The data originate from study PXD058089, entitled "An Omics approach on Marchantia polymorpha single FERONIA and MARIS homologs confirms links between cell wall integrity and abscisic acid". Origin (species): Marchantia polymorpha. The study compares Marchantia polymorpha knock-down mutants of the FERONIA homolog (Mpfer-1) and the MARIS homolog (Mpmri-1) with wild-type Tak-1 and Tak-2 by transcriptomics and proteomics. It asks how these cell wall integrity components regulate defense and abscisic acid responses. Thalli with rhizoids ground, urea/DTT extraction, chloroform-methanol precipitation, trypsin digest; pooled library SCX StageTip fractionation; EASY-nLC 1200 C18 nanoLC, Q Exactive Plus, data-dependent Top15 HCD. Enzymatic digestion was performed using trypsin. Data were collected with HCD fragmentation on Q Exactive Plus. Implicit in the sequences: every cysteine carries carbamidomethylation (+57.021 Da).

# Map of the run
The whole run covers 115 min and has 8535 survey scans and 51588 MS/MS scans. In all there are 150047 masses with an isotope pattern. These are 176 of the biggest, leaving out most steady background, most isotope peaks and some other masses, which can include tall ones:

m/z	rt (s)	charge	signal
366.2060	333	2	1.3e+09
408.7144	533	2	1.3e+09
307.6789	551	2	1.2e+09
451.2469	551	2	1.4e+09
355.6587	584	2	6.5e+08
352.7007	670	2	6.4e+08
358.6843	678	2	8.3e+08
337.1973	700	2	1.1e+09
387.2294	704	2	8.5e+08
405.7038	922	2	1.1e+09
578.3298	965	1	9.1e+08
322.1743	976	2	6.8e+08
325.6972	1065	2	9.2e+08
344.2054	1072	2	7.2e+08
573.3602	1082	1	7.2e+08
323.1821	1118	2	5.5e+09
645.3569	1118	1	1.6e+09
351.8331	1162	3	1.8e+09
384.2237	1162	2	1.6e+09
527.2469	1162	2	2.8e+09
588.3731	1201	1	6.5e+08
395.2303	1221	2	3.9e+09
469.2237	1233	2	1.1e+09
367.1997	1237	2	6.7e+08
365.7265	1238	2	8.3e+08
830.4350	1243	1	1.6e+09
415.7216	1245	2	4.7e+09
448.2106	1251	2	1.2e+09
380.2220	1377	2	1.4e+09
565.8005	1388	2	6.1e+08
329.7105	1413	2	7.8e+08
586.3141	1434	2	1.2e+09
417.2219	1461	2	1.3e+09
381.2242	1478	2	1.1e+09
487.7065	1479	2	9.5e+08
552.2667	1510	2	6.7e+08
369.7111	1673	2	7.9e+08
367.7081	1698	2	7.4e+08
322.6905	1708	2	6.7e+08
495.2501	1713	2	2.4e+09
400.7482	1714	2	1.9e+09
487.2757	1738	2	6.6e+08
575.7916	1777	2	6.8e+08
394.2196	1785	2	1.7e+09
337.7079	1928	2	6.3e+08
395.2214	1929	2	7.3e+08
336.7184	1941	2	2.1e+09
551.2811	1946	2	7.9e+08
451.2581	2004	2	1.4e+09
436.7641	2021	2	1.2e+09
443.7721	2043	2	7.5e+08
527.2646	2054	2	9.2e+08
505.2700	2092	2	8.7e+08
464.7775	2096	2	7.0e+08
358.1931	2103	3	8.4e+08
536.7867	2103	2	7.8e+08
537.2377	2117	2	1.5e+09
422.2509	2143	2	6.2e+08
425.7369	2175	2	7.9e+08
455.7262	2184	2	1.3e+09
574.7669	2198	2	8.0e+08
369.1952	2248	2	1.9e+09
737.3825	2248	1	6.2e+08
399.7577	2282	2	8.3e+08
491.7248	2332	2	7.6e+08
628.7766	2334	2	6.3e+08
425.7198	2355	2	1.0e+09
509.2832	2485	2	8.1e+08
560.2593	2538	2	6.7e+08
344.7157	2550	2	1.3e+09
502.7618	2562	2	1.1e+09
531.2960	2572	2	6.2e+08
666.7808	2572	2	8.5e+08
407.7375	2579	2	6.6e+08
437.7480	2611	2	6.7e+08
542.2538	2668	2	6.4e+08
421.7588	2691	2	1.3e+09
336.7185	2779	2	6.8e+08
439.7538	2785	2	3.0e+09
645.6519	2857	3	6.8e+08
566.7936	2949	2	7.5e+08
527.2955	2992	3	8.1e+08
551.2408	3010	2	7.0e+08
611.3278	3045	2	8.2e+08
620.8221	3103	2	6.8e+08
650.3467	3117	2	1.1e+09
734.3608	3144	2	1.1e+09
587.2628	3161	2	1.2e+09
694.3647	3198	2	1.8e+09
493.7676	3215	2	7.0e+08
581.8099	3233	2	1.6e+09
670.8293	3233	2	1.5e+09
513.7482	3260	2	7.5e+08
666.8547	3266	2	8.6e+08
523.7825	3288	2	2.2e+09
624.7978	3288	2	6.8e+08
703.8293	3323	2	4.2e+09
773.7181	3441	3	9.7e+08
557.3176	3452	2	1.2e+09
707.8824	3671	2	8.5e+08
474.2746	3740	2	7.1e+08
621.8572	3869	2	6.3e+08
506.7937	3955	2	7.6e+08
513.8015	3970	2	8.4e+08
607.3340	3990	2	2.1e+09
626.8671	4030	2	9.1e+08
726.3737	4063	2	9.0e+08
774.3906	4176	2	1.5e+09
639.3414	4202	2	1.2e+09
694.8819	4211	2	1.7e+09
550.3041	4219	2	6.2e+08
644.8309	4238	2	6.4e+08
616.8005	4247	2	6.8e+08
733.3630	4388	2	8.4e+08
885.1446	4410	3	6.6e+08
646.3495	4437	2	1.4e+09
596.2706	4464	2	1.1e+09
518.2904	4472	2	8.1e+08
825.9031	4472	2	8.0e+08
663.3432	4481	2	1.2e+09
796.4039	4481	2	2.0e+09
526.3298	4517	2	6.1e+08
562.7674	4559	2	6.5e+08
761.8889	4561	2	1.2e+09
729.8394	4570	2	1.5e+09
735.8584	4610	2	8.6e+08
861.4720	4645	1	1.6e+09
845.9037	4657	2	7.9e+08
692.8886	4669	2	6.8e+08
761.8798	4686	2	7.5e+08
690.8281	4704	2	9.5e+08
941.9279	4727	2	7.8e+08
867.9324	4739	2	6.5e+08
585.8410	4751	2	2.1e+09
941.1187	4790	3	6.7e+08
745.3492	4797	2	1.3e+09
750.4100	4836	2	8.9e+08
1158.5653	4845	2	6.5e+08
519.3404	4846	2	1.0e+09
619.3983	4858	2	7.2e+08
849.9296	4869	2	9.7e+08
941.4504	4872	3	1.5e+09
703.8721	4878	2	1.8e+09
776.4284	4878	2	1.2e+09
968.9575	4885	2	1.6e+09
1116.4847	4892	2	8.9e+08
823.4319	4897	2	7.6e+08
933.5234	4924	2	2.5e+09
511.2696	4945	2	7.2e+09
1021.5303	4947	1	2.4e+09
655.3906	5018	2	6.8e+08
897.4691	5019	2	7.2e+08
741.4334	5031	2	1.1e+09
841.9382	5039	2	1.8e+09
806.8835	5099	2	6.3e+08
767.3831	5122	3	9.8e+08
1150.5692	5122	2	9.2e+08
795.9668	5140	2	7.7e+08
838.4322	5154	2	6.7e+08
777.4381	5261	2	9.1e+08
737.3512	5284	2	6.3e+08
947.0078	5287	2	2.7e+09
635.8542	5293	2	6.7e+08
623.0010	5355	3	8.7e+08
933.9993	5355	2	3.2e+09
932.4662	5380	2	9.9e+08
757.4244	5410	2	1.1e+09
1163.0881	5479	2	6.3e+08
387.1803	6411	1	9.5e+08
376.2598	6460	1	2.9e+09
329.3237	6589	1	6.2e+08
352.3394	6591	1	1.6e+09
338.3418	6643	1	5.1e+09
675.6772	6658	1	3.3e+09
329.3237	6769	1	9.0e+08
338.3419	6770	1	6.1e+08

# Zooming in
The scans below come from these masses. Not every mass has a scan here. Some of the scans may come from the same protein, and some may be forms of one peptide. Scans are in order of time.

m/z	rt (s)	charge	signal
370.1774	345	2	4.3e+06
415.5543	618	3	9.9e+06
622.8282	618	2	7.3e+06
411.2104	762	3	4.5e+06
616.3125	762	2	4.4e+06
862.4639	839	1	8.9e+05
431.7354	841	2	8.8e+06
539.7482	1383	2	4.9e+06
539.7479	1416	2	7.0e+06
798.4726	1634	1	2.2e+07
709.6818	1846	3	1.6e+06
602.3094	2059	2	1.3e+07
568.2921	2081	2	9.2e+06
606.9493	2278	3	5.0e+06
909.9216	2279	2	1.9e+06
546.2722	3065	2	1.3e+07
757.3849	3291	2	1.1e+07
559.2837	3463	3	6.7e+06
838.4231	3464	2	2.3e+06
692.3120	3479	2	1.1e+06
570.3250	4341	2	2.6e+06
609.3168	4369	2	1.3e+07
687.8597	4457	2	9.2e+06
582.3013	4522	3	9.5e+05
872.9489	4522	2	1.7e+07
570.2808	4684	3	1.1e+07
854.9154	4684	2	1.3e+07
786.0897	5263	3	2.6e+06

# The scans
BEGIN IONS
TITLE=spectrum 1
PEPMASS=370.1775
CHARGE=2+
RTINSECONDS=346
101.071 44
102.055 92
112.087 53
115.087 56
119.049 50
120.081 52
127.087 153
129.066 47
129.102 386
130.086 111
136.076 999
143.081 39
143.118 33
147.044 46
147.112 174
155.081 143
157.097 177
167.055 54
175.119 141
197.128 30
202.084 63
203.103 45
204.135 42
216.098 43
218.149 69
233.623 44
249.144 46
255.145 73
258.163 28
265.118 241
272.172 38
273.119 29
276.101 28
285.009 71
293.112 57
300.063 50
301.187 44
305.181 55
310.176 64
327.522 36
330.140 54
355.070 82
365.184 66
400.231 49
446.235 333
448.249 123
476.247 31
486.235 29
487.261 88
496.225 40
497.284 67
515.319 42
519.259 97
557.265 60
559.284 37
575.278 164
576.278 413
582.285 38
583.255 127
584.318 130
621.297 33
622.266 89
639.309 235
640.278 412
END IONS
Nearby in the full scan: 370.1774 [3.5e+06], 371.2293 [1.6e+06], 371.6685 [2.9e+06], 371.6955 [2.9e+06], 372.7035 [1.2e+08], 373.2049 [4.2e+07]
Rank 1: VGSMM[Oxidation]AK
How sure: 0.95
What each peak is: 147.112 y1+ | 218.149 y2+ | 365.184 y3+ | 496.225 y4+ | 583.255 y5+ | 640.278 y6+ | 157.097 b2+ | 130.086 y1-NH3+ | 301.187 y3-CH4SO+ | 519.259 y5-CH4SO+ | 576.278 y6-CH4SO+ | 622.266 y6-H2O+ | 129.102 a2+ | 276.101 internal GSM

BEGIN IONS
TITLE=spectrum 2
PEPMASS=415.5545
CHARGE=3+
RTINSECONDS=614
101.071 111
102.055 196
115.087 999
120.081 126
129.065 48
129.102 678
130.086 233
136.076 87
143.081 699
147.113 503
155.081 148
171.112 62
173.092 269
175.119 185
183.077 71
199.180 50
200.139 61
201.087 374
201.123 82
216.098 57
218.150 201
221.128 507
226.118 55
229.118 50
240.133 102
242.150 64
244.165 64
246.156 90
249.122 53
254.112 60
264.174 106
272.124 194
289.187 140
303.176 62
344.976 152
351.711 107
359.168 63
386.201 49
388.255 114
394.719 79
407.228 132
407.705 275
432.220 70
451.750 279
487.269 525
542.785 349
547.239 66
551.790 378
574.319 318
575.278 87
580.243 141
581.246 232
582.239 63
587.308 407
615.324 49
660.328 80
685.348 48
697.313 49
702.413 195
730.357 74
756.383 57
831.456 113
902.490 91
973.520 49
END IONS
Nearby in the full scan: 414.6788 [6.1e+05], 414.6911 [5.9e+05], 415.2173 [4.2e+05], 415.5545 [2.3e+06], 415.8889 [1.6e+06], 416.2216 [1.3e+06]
Rank 1: AAEAAEKGEVAAK
How sure: 0.99
What each peak is: 147.113 y1+ | 218.150 y2+ | 289.187 y3+ | 388.255 y4+ | 574.319 y6+ | 702.413 y7+ | 351.711 y7++ | 831.456 y8+ | 902.490 y9+ | 451.750 y9++ | 487.269 y10++ | 551.790 y11++ | 587.308 y12++ | 143.081 b2+ | 272.124 b3+ | 129.102 y1-H2O+ | 130.086 y1-NH3+ | 200.139 y2-H2O+ | 201.123 y2-NH3+ | 407.228 y8-H2O++ | 542.785 y11-H2O++ | 254.112 b3-H2O+ | 115.087 a2+ | 171.112 internal VA | 173.092 internal AE-CO | 183.077 internal AE-H2O | 201.087 internal AE | 229.118 internal EV | 242.150 internal VAA | 386.201 internal AEKG | 102.055 imm E

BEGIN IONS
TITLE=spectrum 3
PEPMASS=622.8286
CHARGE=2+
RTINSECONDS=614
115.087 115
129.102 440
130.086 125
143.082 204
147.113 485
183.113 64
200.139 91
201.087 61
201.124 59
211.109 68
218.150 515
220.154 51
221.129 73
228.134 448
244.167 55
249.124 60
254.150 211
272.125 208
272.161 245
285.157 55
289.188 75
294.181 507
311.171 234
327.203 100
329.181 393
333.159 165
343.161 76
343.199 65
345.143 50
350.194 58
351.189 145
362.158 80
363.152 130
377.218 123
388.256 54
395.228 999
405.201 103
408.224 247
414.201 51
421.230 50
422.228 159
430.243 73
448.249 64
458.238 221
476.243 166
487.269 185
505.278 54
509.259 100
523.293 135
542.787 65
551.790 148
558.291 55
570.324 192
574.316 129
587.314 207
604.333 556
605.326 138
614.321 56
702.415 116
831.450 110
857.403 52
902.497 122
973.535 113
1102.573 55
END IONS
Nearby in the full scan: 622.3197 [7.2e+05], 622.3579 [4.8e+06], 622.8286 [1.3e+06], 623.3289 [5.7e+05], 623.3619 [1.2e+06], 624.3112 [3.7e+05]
The same neutral mass as scan 2, in a different charge state and at about the same time. Shared peaks include that scan's y4+, y6+, y7+, y8+, y9+, y10++, y11++ and y12++.
Rank 1: AAEAAEKGEVAAK
How sure: 0.99
What each peak is: 147.113 y1+ | 218.150 y2+ | 289.188 y3+ | 388.256 y4+ | 574.316 y6+ | 702.415 y7+ | 831.450 y8+ | 902.497 y9+ | 973.535 y10+ | 487.269 y10++ | 1102.573 y11+ | 551.790 y11++ | 587.314 y12++ | 143.082 b2+ | 272.125 b3+ | 343.161 b4+ | 414.201 b5+ | 857.403 b9+ | 129.102 y1-H2O+ | 130.086 y1-NH3+ | 200.139 y2-H2O+ | 201.124 y2-NH3+ | 272.161 y3-NH3+ | 343.199 y7-NH3++ | 542.787 y11-H2O++ | 115.087 a2+ | 614.321 parent-NH3++ | 311.171 internal AEK-H2O | 329.181 internal AEK

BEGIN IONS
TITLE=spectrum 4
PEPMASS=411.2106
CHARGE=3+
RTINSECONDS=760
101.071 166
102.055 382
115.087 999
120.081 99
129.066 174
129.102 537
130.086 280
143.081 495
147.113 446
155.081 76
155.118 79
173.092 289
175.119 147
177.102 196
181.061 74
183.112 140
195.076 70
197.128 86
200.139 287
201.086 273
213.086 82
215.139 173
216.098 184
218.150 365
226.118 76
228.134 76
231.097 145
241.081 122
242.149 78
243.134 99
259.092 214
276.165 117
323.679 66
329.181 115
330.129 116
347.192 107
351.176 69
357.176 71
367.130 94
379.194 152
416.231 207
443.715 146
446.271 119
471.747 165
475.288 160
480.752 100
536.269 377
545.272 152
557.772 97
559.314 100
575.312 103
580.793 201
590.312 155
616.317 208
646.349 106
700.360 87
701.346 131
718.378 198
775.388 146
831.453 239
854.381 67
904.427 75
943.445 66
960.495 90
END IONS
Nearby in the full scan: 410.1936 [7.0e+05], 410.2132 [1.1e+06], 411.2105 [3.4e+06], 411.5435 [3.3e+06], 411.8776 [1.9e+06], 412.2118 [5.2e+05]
Rank 1: AAEELQDKEAK
How sure: 0.99
What each peak is: 147.113 y1+ | 218.150 y2+ | 347.192 y3+ | 475.288 y4+ | 590.312 y5+ | 718.378 y6+ | 831.453 y7+ | 416.231 y7++ | 960.495 y8+ | 480.752 y8++ | 545.272 y9++ | 580.793 y10++ | 143.081 b2+ | 129.102 y1-H2O+ | 130.086 y1-NH3+ | 200.139 y2-H2O+ | 329.181 y3-H2O+ | 700.360 y6-H2O+ | 701.346 y6-NH3+ | 351.176 y6-NH3++ | 471.747 y8-H2O++ | 536.269 y9-H2O++ | 115.087 a2+ | 173.092 internal AE-CO | 201.086 internal AE | 215.139 internal EL-CO | 231.097 internal EE-CO | 241.081 internal EE-H2O | 242.149 internal LQ | 243.134 internal EL | 259.092 internal EE | 330.129 internal AEE | 357.176 internal LQD | 101.071 imm Q | 102.055 imm E
Looks chimeric with: TNLEEAEGNKK (3+, m/z 411.54): 216.098 b2+ | 446.271 y4+ | 575.312 y5+ | 646.349 y6+ | 775.388 y7+

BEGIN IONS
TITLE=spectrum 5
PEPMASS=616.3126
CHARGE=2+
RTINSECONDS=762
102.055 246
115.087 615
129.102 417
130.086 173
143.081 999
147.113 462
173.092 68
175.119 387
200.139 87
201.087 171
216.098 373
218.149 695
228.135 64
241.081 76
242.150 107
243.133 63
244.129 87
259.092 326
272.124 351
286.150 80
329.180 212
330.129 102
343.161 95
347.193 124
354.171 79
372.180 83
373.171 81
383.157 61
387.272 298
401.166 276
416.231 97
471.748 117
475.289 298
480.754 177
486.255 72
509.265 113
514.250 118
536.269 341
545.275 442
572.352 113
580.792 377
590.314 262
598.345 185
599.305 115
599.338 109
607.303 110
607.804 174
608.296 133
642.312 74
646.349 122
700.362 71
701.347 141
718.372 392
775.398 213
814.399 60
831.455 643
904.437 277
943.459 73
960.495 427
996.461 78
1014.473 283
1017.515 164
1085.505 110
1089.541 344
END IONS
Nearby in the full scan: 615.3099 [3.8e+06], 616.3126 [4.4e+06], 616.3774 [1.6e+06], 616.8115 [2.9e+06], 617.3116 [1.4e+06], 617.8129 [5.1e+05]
Same neutral mass as scan 4, at another charge and at about the same time. Recurring here: that scan's y5+, y6+, y7+, y7++, y8+, y8++, y9++ and y10++.
Rank 1: AAEELQDKEAK
How sure: 0.99
What each peak is: 147.113 y1+ | 218.149 y2+ | 347.193 y3+ | 475.289 y4+ | 590.314 y5+ | 718.372 y6+ | 831.455 y7+ | 416.231 y7++ | 960.495 y8+ | 480.754 y8++ | 1089.541 y9+ | 545.275 y9++ | 580.792 y10++ | 143.081 b2+ | 272.124 b3+ | 401.166 b4+ | 514.250 b5+ | 642.312 b6+ | 1014.473 b9+ | 1085.505 b10+ | 129.102 y1-H2O+ | 130.086 y1-NH3+ | 200.139 y2-H2O+ | 329.180 y3-H2O+ | 700.362 y6-H2O+ | 701.347 y6-NH3+ | 471.748 y8-H2O++ | 536.269 y9-H2O++ | 383.157 b4-H2O+ | 996.461 b9-H2O+ | 115.087 a2+ | 244.129 a3+ | 373.171 a4+ | 486.255 a5+ | 607.303 parent-H2O++ | 607.804 parent-NH3++ | 173.092 internal AE-CO | 201.087 internal AE | 241.081 internal EE-H2O | 242.150 internal LQ | 243.133 internal EL | 259.092 internal EE | 330.129 internal AEE | 102.055 imm E
Looks chimeric with: TNLEEAEGNKK (2+, m/z 616.81): 216.098 b2+ | 646.349 y6+ | 775.398 y7+ | 904.437 y8+ | 1017.515 y9+

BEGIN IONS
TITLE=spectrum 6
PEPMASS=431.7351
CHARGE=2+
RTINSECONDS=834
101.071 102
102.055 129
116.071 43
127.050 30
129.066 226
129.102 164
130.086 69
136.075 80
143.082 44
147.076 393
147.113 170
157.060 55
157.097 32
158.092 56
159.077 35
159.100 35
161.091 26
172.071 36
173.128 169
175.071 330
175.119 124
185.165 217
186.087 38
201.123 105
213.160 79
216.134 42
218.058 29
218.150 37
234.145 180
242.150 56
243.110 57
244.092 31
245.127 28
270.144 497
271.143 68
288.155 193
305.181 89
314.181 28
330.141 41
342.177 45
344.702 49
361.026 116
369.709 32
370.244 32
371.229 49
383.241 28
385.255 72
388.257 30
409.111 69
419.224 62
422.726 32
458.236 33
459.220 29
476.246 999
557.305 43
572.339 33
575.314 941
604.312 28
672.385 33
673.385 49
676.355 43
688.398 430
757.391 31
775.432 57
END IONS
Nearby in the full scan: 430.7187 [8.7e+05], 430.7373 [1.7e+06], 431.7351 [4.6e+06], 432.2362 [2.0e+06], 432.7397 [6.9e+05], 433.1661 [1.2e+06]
Rank 1: SSLVGNASK
How sure: 0.99
What each peak is: 147.113 y1+ | 234.145 y2+ | 305.181 y3+ | 419.224 y4+ | 476.246 y5+ | 575.314 y6+ | 688.398 y7+ | 344.702 y7++ | 775.432 y8+ | 175.071 b2+ | 288.155 b3+ | 129.102 y1-H2O+ | 130.086 y1-NH3+ | 216.134 y2-H2O+ | 458.236 y5-H2O+ | 459.220 y5-NH3+ | 557.305 y6-H2O+ | 157.060 b2-H2O+ | 270.144 b3-H2O+ | 147.076 a2+ | 422.726 parent-H2O++ | 157.097 internal VG | 158.092 internal NA-CO | 159.077 internal AS | 172.071 internal GN | 173.128 internal SL-CO | 185.165 internal LV-CO | 186.087 internal NA | 201.123 internal SL | 213.160 internal LV | 243.110 internal GNA | 330.141 internal GNAS | 342.177 internal VGNA

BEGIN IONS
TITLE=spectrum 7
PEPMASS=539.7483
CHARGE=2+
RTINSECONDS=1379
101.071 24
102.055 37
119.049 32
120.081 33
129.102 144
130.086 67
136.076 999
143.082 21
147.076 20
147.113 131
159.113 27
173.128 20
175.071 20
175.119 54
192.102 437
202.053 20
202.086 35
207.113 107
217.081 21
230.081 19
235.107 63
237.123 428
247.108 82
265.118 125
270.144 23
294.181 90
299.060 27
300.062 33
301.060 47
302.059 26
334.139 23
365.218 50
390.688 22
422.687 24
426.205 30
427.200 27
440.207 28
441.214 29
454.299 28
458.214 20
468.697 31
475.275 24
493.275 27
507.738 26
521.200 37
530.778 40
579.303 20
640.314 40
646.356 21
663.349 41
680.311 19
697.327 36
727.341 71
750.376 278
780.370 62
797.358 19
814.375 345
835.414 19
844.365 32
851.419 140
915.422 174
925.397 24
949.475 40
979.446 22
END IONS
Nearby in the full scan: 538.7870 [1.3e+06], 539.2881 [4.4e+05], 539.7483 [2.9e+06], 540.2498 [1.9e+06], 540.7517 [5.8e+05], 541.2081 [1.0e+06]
Rank 1: YTSSM[Oxidation]QAFK
How sure: 0.99
What each peak is: 147.113 y1+ | 294.181 y2+ | 365.218 y3+ | 493.275 y4+ | 640.314 y5+ | 727.341 y6+ | 814.375 y7+ | 915.422 y8+ | 458.214 y8++ | 265.118 b2+ | 129.102 y1-H2O+ | 130.086 y1-NH3+ | 663.349 y6-CH4SO+ | 750.376 y7-CH4SO+ | 851.419 y8-CH4SO+ | 247.108 b2-H2O+ | 334.139 b3-H2O+ | 237.123 a2+ | 147.076 internal SS-CO | 175.071 internal SS | 101.071 imm Q | 120.081 imm F | 136.076 imm Y

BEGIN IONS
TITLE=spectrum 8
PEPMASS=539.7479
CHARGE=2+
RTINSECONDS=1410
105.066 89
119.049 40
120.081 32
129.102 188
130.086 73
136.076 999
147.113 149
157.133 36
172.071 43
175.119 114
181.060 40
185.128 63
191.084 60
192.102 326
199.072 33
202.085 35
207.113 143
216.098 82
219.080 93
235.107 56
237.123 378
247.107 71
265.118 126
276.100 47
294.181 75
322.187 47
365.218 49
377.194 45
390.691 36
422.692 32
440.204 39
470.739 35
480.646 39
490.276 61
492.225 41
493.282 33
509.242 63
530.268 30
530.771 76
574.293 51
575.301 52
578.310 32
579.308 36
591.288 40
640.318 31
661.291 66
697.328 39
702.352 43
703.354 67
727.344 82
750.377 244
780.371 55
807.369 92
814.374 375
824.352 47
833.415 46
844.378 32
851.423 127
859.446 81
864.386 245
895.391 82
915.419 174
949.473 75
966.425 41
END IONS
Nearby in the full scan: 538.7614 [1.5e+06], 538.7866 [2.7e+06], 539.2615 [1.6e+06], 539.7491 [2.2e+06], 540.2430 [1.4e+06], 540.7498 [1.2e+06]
Same precursor as scan 7. Recurring here: that scan's y1+, y2+, y3+, y4+, y5+, y6+, y7+ and y8+.
Rank 1: YTSSM[Oxidation]QAFK
How sure: 0.99
What each peak is: 147.113 y1+ | 294.181 y2+ | 365.218 y3+ | 493.282 y4+ | 640.318 y5+ | 727.344 y6+ | 814.374 y7+ | 915.419 y8+ | 265.118 b2+ | 129.102 y1-H2O+ | 130.086 y1-NH3+ | 750.377 y7-CH4SO+ | 851.423 y8-CH4SO+ | 247.107 b2-H2O+ | 237.123 a2+ | 276.100 internal M[Oxidation]Q | 120.081 imm F | 136.076 imm Y

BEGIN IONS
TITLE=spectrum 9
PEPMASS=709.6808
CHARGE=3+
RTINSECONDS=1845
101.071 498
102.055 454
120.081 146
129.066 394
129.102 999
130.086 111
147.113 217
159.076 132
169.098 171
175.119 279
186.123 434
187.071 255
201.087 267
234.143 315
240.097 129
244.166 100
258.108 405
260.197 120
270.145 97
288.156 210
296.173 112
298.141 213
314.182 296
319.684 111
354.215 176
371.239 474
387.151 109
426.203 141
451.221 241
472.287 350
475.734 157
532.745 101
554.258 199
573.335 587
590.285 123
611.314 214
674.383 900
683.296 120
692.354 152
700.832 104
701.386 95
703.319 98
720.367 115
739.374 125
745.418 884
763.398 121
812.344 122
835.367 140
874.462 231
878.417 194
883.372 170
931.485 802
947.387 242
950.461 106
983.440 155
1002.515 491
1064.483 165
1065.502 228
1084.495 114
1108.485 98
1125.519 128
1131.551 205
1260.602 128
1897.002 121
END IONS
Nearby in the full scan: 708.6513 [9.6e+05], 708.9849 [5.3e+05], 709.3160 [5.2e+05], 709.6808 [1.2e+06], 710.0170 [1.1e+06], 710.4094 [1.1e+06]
Rank 1: GKQPAEQQEEAGEATTTPVR
How sure: 0.99
What each peak is: 175.119 y1+ | 371.239 y3+ | 472.287 y4+ | 573.335 y5+ | 674.383 y6+ | 745.418 y7+ | 874.462 y8+ | 931.485 y9+ | 1002.515 y10+ | 1131.551 y11+ | 1260.602 y12+ | 186.123 b2+ | 314.182 b3+ | 611.314 b6+ | 739.374 b7+ | 1125.519 b10+ | 354.215 y3-NH3+ | 169.098 b2-NH3+ | 296.173 b3-H2O+ | 1108.485 b10-NH3+ | 554.258 b10-H2O++ | 683.296 b13-NH3++ | 129.066 internal AG | 159.076 internal GE-CO | 187.071 internal GE | 201.087 internal AE | 240.097 internal EQ-H2O | 258.108 internal EQ | 298.141 internal PAE | 387.151 internal QEE | 101.071 imm Q | 102.055 imm E

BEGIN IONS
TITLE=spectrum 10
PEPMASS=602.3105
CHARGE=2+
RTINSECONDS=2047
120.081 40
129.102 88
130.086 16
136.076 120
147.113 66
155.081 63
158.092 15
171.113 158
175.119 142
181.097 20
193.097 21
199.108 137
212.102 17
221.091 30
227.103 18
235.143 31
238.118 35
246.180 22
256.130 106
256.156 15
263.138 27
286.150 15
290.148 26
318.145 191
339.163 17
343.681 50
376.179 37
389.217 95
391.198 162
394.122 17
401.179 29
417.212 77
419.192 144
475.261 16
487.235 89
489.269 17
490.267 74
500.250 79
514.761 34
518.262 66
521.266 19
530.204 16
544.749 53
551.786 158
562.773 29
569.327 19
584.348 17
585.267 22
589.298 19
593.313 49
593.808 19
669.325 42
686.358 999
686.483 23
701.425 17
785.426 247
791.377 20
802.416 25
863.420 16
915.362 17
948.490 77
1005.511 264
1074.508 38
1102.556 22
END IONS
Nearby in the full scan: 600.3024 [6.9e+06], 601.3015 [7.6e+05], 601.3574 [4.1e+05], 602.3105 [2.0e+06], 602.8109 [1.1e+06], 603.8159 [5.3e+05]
Rank 1: TPGYVPNTAQR
How sure: 0.99
What each peak is: 175.119 y1+ | 475.261 y4+ | 686.358 y6+ | 343.681 y6++ | 785.426 y7+ | 948.490 y8+ | 1005.511 y9+ | 1102.556 y10+ | 551.786 y10++ | 199.108 b2+ | 256.130 b3+ | 419.192 b4+ | 518.262 b5+ | 158.092 y1-NH3+ | 286.150 y2-NH3+ | 669.325 y6-NH3+ | 181.097 b2-H2O+ | 238.118 b3-H2O+ | 401.179 b4-H2O+ | 500.250 b5-H2O+ | 171.113 a2+ | 391.198 a4+ | 490.267 a5+ | 155.081 internal PG | 193.097 internal GY-CO | 212.102 internal PN | 221.091 internal GY | 235.143 internal YV-CO | 263.138 internal YV | 318.145 internal PGY | 417.212 internal PGYV | 136.076 imm Y

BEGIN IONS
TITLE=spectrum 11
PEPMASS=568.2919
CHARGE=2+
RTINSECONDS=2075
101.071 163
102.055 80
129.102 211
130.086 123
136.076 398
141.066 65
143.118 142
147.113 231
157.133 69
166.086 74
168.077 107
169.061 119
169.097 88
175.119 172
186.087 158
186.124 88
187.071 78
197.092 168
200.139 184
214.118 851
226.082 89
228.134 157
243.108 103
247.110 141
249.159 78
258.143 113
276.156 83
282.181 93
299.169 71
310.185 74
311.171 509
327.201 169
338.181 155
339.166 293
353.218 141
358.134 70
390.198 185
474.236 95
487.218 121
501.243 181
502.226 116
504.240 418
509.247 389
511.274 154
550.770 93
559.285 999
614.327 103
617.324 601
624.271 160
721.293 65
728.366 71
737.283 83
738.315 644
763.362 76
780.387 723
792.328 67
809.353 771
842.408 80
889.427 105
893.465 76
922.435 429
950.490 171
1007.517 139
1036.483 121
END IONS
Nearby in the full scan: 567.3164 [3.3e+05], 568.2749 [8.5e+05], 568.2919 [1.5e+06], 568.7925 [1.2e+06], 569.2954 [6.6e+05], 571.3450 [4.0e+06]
Rank 1: QGGLYLNNEK
How sure: 0.99
What each peak is: 147.113 y1+ | 276.156 y2+ | 390.198 y3+ | 504.240 y4+ | 617.324 y5+ | 780.387 y6+ | 893.465 y7+ | 950.490 y8+ | 1007.517 y9+ | 186.087 b2+ | 243.108 b3+ | 129.102 y1-H2O+ | 130.086 y1-NH3+ | 258.143 y2-H2O+ | 487.218 y4-NH3+ | 763.362 y6-NH3+ | 168.077 b2-H2O+ | 169.061 b2-NH3+ | 226.082 b3-NH3+ | 338.181 b4-H2O+ | 339.166 b4-NH3+ | 501.243 b5-H2O+ | 502.226 b5-NH3+ | 614.327 b6-H2O+ | 728.366 b7-H2O+ | 842.408 b8-H2O+ | 101.071 a1+ | 559.285 parent-H2O++ | 200.139 internal LN-CO | 228.134 internal LN | 358.134 internal NNE | 102.055 imm E | 136.076 imm Y

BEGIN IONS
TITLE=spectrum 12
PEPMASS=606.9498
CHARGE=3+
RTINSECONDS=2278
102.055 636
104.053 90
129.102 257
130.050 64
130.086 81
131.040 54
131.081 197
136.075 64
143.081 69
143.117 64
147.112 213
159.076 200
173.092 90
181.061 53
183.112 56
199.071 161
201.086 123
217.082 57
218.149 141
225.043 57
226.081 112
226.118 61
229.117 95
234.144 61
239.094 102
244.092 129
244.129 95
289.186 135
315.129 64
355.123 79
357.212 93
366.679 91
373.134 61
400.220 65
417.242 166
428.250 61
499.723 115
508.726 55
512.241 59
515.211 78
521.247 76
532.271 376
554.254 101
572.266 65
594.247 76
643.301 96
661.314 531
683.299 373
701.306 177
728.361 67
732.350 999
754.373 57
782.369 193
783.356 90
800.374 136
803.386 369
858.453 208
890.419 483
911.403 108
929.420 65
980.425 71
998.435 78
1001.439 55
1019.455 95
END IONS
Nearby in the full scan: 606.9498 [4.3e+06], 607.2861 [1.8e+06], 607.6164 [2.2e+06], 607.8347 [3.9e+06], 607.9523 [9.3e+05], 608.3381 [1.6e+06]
Rank 1: ENEKAEVESAAEDQAAK
How sure: 0.99
What each peak is: 147.112 y1+ | 218.149 y2+ | 289.186 y3+ | 417.242 y4+ | 532.271 y5+ | 661.314 y6+ | 732.350 y7+ | 366.679 y7++ | 803.386 y8+ | 890.419 y9+ | 1019.455 y10+ | 244.092 b2+ | 373.134 b3+ | 572.266 b5+ | 701.306 b6+ | 800.374 b7+ | 929.420 b8+ | 508.726 b9++ | 129.102 y1-H2O+ | 130.086 y1-NH3+ | 400.220 y4-NH3+ | 643.301 y6-H2O+ | 226.081 b2-H2O+ | 355.123 b3-H2O+ | 554.254 b5-H2O+ | 683.299 b6-H2O+ | 782.369 b7-H2O+ | 783.356 b7-NH3+ | 911.403 b8-H2O+ | 998.435 b9-H2O+ | 499.723 b9-H2O++ | 102.055 a1+ | 131.081 internal SA-CO | 143.081 internal AA | 159.076 internal SA | 173.092 internal AE-CO | 199.071 internal ES-H2O | 201.086 internal AE | 217.082 internal ES | 229.117 internal EV | 315.129 internal DQA | 428.250 internal KAEV

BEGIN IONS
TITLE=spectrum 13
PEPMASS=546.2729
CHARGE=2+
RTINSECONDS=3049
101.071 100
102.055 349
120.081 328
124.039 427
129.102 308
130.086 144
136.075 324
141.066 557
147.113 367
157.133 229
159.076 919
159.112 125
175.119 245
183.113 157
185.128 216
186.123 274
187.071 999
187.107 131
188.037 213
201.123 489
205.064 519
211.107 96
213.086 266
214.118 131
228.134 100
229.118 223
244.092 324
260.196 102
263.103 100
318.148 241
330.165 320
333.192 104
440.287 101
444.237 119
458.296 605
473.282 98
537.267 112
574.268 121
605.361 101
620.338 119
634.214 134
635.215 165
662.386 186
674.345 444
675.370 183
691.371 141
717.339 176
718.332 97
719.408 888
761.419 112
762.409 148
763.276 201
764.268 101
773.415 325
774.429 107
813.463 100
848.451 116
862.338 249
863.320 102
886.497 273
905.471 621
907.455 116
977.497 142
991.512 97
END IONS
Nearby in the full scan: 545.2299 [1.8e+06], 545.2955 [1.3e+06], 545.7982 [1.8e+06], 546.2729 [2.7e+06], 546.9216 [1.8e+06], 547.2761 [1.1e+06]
Rank 1: GEGEGGFPTIK
How sure: 0.99
What each peak is: 147.113 y1+ | 260.196 y2+ | 458.296 y4+ | 605.361 y5+ | 662.386 y6+ | 719.408 y7+ | 848.451 y8+ | 905.471 y9+ | 187.071 b2+ | 244.092 b3+ | 129.102 y1-H2O+ | 130.086 y1-NH3+ | 440.287 y4-H2O+ | 444.237 y9-H2O++ | 159.076 a2+ | 537.267 parent-H2O++ | 102.055 imm E | 120.081 imm F

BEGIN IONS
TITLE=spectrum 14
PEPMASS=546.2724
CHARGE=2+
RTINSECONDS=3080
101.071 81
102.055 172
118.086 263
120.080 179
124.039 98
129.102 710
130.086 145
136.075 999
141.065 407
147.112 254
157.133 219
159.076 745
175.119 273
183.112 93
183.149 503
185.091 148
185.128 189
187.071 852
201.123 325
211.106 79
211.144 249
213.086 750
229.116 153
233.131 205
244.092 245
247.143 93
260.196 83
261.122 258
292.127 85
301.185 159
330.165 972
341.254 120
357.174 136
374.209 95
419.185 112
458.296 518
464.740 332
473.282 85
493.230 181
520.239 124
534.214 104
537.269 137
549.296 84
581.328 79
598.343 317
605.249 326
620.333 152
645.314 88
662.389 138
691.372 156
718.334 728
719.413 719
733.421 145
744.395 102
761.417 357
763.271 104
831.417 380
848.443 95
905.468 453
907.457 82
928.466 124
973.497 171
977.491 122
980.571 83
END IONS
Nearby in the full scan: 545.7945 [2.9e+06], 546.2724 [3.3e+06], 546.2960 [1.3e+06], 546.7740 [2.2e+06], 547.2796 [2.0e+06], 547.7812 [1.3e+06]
Same precursor as scan 13. The peaks in common include that scan's b3+, y1+, y2+, y4+, y6+, y7+, y8+ and y9+.
Rank 1: GEGEGGFPTIK
How sure: 0.99
What each peak is: 147.112 y1+ | 260.196 y2+ | 458.296 y4+ | 662.389 y6+ | 719.413 y7+ | 848.443 y8+ | 905.468 y9+ | 187.071 b2+ | 244.092 b3+ | 129.102 y1-H2O+ | 130.086 y1-NH3+ | 831.417 y8-NH3+ | 159.076 a2+ | 537.269 parent-H2O++ | 102.055 imm E | 120.080 imm F

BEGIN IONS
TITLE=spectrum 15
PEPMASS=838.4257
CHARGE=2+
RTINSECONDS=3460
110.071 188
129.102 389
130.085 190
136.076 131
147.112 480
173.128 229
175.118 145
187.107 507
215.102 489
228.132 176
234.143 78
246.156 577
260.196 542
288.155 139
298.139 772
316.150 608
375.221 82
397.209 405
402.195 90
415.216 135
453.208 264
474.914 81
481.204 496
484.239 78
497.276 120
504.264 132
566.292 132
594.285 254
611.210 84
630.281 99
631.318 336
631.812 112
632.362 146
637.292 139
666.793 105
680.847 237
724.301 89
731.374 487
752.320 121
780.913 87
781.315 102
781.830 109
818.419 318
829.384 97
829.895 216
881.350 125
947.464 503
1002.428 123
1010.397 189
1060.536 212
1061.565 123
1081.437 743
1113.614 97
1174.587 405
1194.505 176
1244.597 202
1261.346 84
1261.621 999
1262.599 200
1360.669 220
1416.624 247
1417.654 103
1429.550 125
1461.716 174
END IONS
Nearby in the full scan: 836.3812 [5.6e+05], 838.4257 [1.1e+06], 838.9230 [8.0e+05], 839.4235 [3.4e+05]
Rank 1: DVTVSNLEGEKEDLK
How sure: 0.99
What each peak is: 147.112 y1+ | 260.196 y2+ | 375.221 y3+ | 504.264 y4+ | 632.362 y5+ | 818.419 y7+ | 947.464 y8+ | 1060.536 y9+ | 1174.587 y10+ | 1261.621 y11+ | 631.318 y11++ | 1360.669 y12+ | 680.847 y12++ | 1461.716 y13+ | 731.374 y13++ | 780.913 y14++ | 215.102 b2+ | 316.150 b3+ | 415.216 b4+ | 1416.624 b13+ | 129.102 y1-H2O+ | 130.085 y1-NH3+ | 1244.597 y11-NH3+ | 298.139 b3-H2O+ | 397.209 b4-H2O+ | 484.239 b5-H2O+ | 187.107 a2+ | 288.155 a3+ | 829.895 parent-NH3++ | 228.132 internal NL | 402.195 internal TVSN

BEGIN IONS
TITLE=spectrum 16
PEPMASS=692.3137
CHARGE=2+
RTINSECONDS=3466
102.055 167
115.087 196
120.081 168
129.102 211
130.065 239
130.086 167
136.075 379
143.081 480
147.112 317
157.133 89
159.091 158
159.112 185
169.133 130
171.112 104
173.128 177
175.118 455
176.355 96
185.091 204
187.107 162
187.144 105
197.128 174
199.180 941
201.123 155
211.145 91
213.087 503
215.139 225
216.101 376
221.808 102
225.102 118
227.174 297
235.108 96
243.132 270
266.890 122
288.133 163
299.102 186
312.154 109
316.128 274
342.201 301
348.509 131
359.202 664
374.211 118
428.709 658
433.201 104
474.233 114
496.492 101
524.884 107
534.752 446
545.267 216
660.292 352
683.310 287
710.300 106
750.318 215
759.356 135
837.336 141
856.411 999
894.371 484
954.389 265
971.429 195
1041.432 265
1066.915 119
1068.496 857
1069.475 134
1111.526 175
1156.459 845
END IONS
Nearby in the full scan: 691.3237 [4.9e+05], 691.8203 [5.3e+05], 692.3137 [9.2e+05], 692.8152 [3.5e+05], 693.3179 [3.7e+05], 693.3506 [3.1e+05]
Rank 1: WEPDPVDADPSR
How sure: 0.99
What each peak is: 175.118 y1+ | 359.202 y3+ | 474.233 y4+ | 545.267 y5+ | 660.292 y6+ | 759.356 y7+ | 856.411 y8+ | 428.709 y8++ | 971.429 y9+ | 1068.496 y10+ | 534.752 y10++ | 316.128 b2+ | 288.133 a2+ | 683.310 parent-H2O++ | 312.154 internal DPV | 102.055 imm E | 159.091 imm W

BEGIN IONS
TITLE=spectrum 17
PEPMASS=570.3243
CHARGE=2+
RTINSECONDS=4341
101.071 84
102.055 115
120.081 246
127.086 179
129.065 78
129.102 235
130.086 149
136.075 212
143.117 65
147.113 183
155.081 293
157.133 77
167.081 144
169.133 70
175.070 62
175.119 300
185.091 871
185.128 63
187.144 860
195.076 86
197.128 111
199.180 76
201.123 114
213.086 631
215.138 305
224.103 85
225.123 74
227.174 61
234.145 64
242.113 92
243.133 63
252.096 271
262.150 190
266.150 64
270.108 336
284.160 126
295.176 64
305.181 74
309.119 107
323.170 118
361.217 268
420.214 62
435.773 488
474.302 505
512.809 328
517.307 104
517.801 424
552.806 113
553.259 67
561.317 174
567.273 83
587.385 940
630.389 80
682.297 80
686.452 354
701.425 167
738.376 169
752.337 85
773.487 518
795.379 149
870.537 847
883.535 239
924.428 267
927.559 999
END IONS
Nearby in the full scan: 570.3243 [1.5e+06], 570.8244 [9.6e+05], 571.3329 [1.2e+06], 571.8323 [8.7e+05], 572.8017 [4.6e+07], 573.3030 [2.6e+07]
Rank 1: DPGPSVLLVSR
How sure: 0.99
What each peak is: 175.119 y1+ | 262.150 y2+ | 361.217 y3+ | 474.302 y4+ | 587.385 y5+ | 686.452 y6+ | 773.487 y7+ | 870.537 y8+ | 435.773 y8++ | 927.559 y9+ | 512.809 y10++ | 213.086 b2+ | 270.108 b3+ | 553.259 b6+ | 195.076 b2-H2O+ | 252.096 b3-H2O+ | 185.091 a2+ | 242.113 a3+ | 561.317 parent-H2O++ | 127.086 internal PG-CO | 155.081 internal PG | 199.180 internal LL-CO | 227.174 internal LL | 266.150 internal PSV-H2O | 284.160 internal PSV

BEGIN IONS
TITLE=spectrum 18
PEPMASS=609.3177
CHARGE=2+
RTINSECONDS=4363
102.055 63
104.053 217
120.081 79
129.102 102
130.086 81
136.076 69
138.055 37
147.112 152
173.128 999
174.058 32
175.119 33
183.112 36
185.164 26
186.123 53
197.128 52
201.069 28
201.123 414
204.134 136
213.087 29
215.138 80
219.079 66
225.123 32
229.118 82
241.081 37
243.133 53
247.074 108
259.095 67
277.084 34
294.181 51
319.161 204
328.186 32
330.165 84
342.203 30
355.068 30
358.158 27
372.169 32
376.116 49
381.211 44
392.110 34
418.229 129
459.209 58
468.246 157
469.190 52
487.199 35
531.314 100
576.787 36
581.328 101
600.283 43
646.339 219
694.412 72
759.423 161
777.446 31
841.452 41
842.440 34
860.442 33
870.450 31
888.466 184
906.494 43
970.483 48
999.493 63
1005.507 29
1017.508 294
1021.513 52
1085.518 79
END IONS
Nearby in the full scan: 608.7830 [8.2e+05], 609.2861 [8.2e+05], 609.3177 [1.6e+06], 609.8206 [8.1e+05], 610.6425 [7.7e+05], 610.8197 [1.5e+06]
Rank 1: SLEEIDLVDGK
How sure: 0.99
What each peak is: 147.112 y1+ | 204.134 y2+ | 319.161 y3+ | 418.229 y4+ | 531.314 y5+ | 646.339 y6+ | 759.423 y7+ | 888.466 y8+ | 1017.508 y9+ | 201.123 b2+ | 330.165 b3+ | 459.209 b4+ | 129.102 y1-H2O+ | 130.086 y1-NH3+ | 186.123 y2-H2O+ | 870.450 y8-H2O+ | 999.493 y9-H2O+ | 183.112 b2-H2O+ | 173.128 a2+ | 215.138 internal LE-CO | 225.123 internal LE-H2O | 229.118 internal ID | 243.133 internal LE | 328.186 internal DLV | 342.203 internal IDL | 358.158 internal EID | 487.199 internal EEID | 102.055 imm E

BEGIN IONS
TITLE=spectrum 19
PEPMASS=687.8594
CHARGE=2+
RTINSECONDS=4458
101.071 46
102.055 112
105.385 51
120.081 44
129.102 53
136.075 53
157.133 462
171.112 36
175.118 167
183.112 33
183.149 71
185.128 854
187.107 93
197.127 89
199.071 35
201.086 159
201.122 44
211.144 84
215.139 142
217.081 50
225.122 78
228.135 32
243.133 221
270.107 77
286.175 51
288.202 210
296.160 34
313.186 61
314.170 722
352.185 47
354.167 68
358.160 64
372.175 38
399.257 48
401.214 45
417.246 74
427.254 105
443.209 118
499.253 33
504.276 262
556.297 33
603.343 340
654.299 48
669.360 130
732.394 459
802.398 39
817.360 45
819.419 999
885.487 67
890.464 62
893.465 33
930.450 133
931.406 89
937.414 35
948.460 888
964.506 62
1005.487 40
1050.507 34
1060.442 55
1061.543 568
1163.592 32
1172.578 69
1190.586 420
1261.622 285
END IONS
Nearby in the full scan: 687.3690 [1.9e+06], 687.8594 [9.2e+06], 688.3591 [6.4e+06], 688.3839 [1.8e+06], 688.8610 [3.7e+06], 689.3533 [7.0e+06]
Rank 1: IAELESEVSELR
How sure: 0.99
What each peak is: 175.118 y1+ | 288.202 y2+ | 417.246 y3+ | 504.276 y4+ | 603.343 y5+ | 819.419 y7+ | 948.460 y8+ | 1061.543 y9+ | 1190.586 y10+ | 1261.622 y11+ | 185.128 b2+ | 314.170 b3+ | 427.254 b4+ | 556.297 b5+ | 802.398 y7-NH3+ | 930.450 y8-H2O+ | 1172.578 y10-H2O+ | 296.160 b3-H2O+ | 157.133 a2+ | 286.175 a3+ | 399.257 a4+ | 187.107 internal VS | 199.071 internal ES-H2O | 201.086 internal AE | 215.139 internal EL-CO | 217.081 internal ES | 225.122 internal EL-H2O | 243.133 internal EL | 354.167 internal ELE-H2O | 372.175 internal ELE | 443.209 internal AELE | 102.055 imm E

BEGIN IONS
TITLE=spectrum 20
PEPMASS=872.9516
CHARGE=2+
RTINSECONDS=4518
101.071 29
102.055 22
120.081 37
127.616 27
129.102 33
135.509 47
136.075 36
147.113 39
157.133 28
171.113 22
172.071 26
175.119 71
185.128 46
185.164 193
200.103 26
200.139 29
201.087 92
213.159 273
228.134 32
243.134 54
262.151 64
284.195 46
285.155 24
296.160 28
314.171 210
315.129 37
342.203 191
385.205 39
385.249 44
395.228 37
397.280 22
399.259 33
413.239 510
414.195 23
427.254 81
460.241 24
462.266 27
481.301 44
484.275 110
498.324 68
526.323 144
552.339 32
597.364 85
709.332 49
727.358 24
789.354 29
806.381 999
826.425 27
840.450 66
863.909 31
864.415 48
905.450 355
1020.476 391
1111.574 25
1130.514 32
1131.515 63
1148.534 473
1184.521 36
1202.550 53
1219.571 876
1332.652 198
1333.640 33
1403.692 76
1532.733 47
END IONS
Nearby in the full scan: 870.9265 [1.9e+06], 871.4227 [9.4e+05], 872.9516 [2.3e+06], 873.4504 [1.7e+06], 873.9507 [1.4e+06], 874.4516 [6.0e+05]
Rank 1: VLEAIAQDVPSCSISR
How sure: 0.99
What each peak is: 175.119 y1+ | 262.151 y2+ | 462.266 y4+ | 709.332 y6+ | 806.381 y7+ | 905.450 y8+ | 1020.476 y9+ | 1148.534 y10+ | 1219.571 y11+ | 1332.652 y12+ | 1403.692 y13+ | 1532.733 y14+ | 213.159 b2+ | 342.203 b3+ | 413.239 b4+ | 526.323 b5+ | 597.364 b6+ | 840.450 b8+ | 789.354 y7-NH3+ | 1130.514 y10-H2O+ | 1131.515 y10-NH3+ | 1202.550 y11-NH3+ | 395.228 b4-H2O+ | 185.164 a2+ | 498.324 a5+ | 157.133 internal AI-CO | 185.128 internal AI | 200.103 internal AQ | 201.087 internal EA | 243.134 internal LE | 296.160 internal LEA-H2O | 314.171 internal LEA | 315.129 internal AQD | 385.205 internal EAIA | 414.195 internal AQDV | 427.254 internal LEAI | 101.071 imm Q | 102.055 imm E

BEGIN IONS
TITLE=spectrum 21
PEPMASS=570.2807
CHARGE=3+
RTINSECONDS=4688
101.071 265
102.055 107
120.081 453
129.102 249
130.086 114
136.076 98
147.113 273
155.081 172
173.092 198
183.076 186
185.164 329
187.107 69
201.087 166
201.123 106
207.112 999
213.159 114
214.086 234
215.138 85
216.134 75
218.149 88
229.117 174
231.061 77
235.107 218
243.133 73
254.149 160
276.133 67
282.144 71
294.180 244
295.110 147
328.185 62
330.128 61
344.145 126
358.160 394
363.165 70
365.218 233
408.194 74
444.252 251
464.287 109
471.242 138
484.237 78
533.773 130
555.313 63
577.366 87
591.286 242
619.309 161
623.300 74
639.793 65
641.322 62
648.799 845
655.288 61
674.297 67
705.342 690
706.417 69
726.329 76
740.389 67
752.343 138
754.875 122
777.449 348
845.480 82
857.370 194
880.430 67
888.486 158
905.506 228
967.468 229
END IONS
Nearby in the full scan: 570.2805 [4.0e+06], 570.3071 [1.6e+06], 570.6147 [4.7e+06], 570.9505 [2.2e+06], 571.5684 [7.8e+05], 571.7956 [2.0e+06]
Rank 1: EAVIDDVSKEAEEFK
How sure: 0.99
What each peak is: 147.113 y1+ | 294.180 y2+ | 623.300 y5+ | 752.343 y6+ | 880.430 y7+ | 967.468 y8+ | 484.237 y8++ | 533.773 y9++ | 591.286 y10++ | 648.799 y11++ | 705.342 y12++ | 754.875 y13++ | 201.087 b2+ | 129.102 y1-H2O+ | 130.086 y1-NH3+ | 639.793 y11-H2O++ | 183.076 b2-H2O+ | 282.144 b3-H2O+ | 102.055 a1+ | 173.092 a2+ | 328.185 internal VID | 330.128 internal DDV | 344.145 internal IDD | 120.081 imm F
Looks chimeric with: SFQAELVFAK (2+, m/z 570.31): 218.149 y2+ | 235.107 b2+ | 363.165 b3+ | 365.218 y3+ | 464.287 y4+ | 577.366 y5+ | 777.449 y7+ | 905.506 y8+

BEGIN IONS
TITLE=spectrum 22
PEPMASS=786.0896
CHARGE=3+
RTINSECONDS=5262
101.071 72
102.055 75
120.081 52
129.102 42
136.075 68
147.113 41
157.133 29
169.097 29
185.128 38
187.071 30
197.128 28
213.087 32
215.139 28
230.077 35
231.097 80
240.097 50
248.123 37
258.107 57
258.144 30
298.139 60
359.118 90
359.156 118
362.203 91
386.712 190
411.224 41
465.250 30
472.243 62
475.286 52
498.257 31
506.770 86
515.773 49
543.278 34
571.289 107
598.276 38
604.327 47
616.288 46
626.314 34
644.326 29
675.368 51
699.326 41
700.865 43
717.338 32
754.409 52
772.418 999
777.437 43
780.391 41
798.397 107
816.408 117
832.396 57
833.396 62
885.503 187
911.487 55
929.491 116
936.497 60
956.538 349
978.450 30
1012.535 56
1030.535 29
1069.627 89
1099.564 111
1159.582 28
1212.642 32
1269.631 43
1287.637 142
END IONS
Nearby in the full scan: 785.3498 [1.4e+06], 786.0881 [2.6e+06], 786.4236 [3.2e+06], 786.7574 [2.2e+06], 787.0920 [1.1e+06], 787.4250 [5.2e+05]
Rank 1: LGGSEATTVITEQIAIPAELSQK
How sure: 0.99
What each peak is: 147.113 y1+ | 362.203 y3+ | 475.286 y4+ | 604.327 y5+ | 675.368 y6+ | 772.418 y7+ | 386.712 y7++ | 885.503 y8+ | 956.538 y9+ | 1069.627 y10+ | 616.288 b7+ | 717.338 b8+ | 816.408 b9+ | 929.491 b10+ | 1030.535 b11+ | 1159.582 b12+ | 1287.637 b13+ | 129.102 y1-H2O+ | 258.144 y2-NH3+ | 754.409 y7-H2O+ | 598.276 b7-H2O+ | 699.326 b8-H2O+ | 798.397 b9-H2O+ | 911.487 b10-H2O+ | 1012.535 b11-H2O+ | 1269.631 b13-H2O+ | 157.133 internal IA-CO | 169.097 internal PA | 185.128 internal IA | 197.128 internal IT-H2O | 213.087 internal TE-H2O | 215.139 internal IT | 231.097 internal TE | 240.097 internal EQ-H2O | 258.107 internal EQ | 298.139 internal PAE | 359.156 internal TEQ | 411.224 internal IPAE | 498.257 internal PAELS | 626.314 internal PAELSQ | 101.071 imm Q | 102.055 imm E

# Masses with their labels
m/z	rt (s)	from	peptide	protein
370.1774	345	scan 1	VGSMM[Oxidation]AK	Tyrosine--tRNA ligase (A0A176W3P8)
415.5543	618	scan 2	AAEAAEKGEVAAK	Uncharacterized protein (A0A176WQV7)
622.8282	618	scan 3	AAEAAEKGEVAAK	Uncharacterized protein (A0A176WQV7)
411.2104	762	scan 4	AAEELQDKEAK	Uncharacterized protein (A0A176WQV7)
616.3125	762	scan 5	AAEELQDKEAK	Uncharacterized protein (A0A176WQV7)
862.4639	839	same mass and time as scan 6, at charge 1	SSLVGNASK	THAP4-like heme-binding domain-containing protein (A0A176VF91)
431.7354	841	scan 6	SSLVGNASK	THAP4-like heme-binding domain-containing protein (A0A176VF91)
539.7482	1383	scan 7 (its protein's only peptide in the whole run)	YTSSM[Oxidation]QAFK	ADP/ATP translocase (A0A176VT10) (rests on one peptide)
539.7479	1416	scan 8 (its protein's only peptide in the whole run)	YTSSM[Oxidation]QAFK	ADP/ATP translocase (A0A176VT10) (rests on one peptide)
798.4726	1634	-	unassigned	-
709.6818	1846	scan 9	GKQPAEQQEEAGEATTTPVR	C3HC-type domain-containing protein (A0AAF6B696)
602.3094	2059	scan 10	TPGYVPNTAQR	Tyrosine--tRNA ligase (A0A176W3P8)
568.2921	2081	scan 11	QGGLYLNNEK	Tyrosine--tRNA ligase (A0A176W3P8)
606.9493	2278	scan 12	ENEKAEVESAAEDQAAK	Uncharacterized protein (A0A176WQV7)
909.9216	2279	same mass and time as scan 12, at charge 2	ENEKAEVESAAEDQAAK	Uncharacterized protein (A0A176WQV7)
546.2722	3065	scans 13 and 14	GEGEGGFPTIK	THAP4-like heme-binding domain-containing protein (A0A176VF91)
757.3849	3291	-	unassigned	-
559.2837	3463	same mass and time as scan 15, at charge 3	DVTVSNLEGEKEDLK	Uncharacterized protein (A0A176WQV7)
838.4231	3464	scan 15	DVTVSNLEGEKEDLK	Uncharacterized protein (A0A176WQV7)
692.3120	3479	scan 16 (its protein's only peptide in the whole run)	WEPDPVDADPSR	Anaphase-promoting complex subunit 2 (A0A2R6W9V7) (rests on one peptide)
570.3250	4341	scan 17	DPGPSVLLVSR	C3HC-type domain-containing protein (A0AAF6B696)
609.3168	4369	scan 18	SLEEIDLVDGK	Tyrosine--tRNA ligase (A0A176W3P8)
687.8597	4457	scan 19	IAELESEVSELR	Uncharacterized protein (A0A176WQV7)
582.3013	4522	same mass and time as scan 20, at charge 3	VLEAIAQDVPSCSISR	Tyrosine--tRNA ligase (A0A176W3P8)
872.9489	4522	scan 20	VLEAIAQDVPSCSISR	Tyrosine--tRNA ligase (A0A176W3P8)
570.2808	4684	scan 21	EAVIDDVSKEAEEFK	Uncharacterized protein (A0A176WQV7)
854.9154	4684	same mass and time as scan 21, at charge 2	EAVIDDVSKEAEEFK	Uncharacterized protein (A0A176WQV7)
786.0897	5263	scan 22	LGGSEATTVITEQIAIPAELSQK	Uncharacterized protein (A0A176WQV7)

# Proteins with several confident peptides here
- Scans 1, 10, 11, 18 and 20: 5 peptides of Tyrosine--tRNA ligase (AXG93_4278s1140, A0A176W3P8). These scans cover residues 292-298, 436-446, 484-499, 529-538 and 545-555 of its 652 residues.
- Scans 2, 3, 4, 5, 12, 15, 19, 21 and 22: 7 peptides of Uncharacterized protein (AXG93_2189s1310, A0A176WQV7). These scans cover residues 28-50, 185-199, 273-287, 298-314, 354-366, 405-415 and 465-476 of its 542 residues.
- Scans 6, 13 and 14: 2 peptides of THAP4-like heme-binding domain-containing protein (AXG93_3507s1290, A0A176VF91). These scans cover residues 67-77 and 154-162 of its 203 residues.
- Scans 9 and 17: 2 peptides of C3HC-type domain-containing protein (Mp_4g04310, A0AAF6B696). These scans cover residues 320-330 and 420-439 of its 992 residues.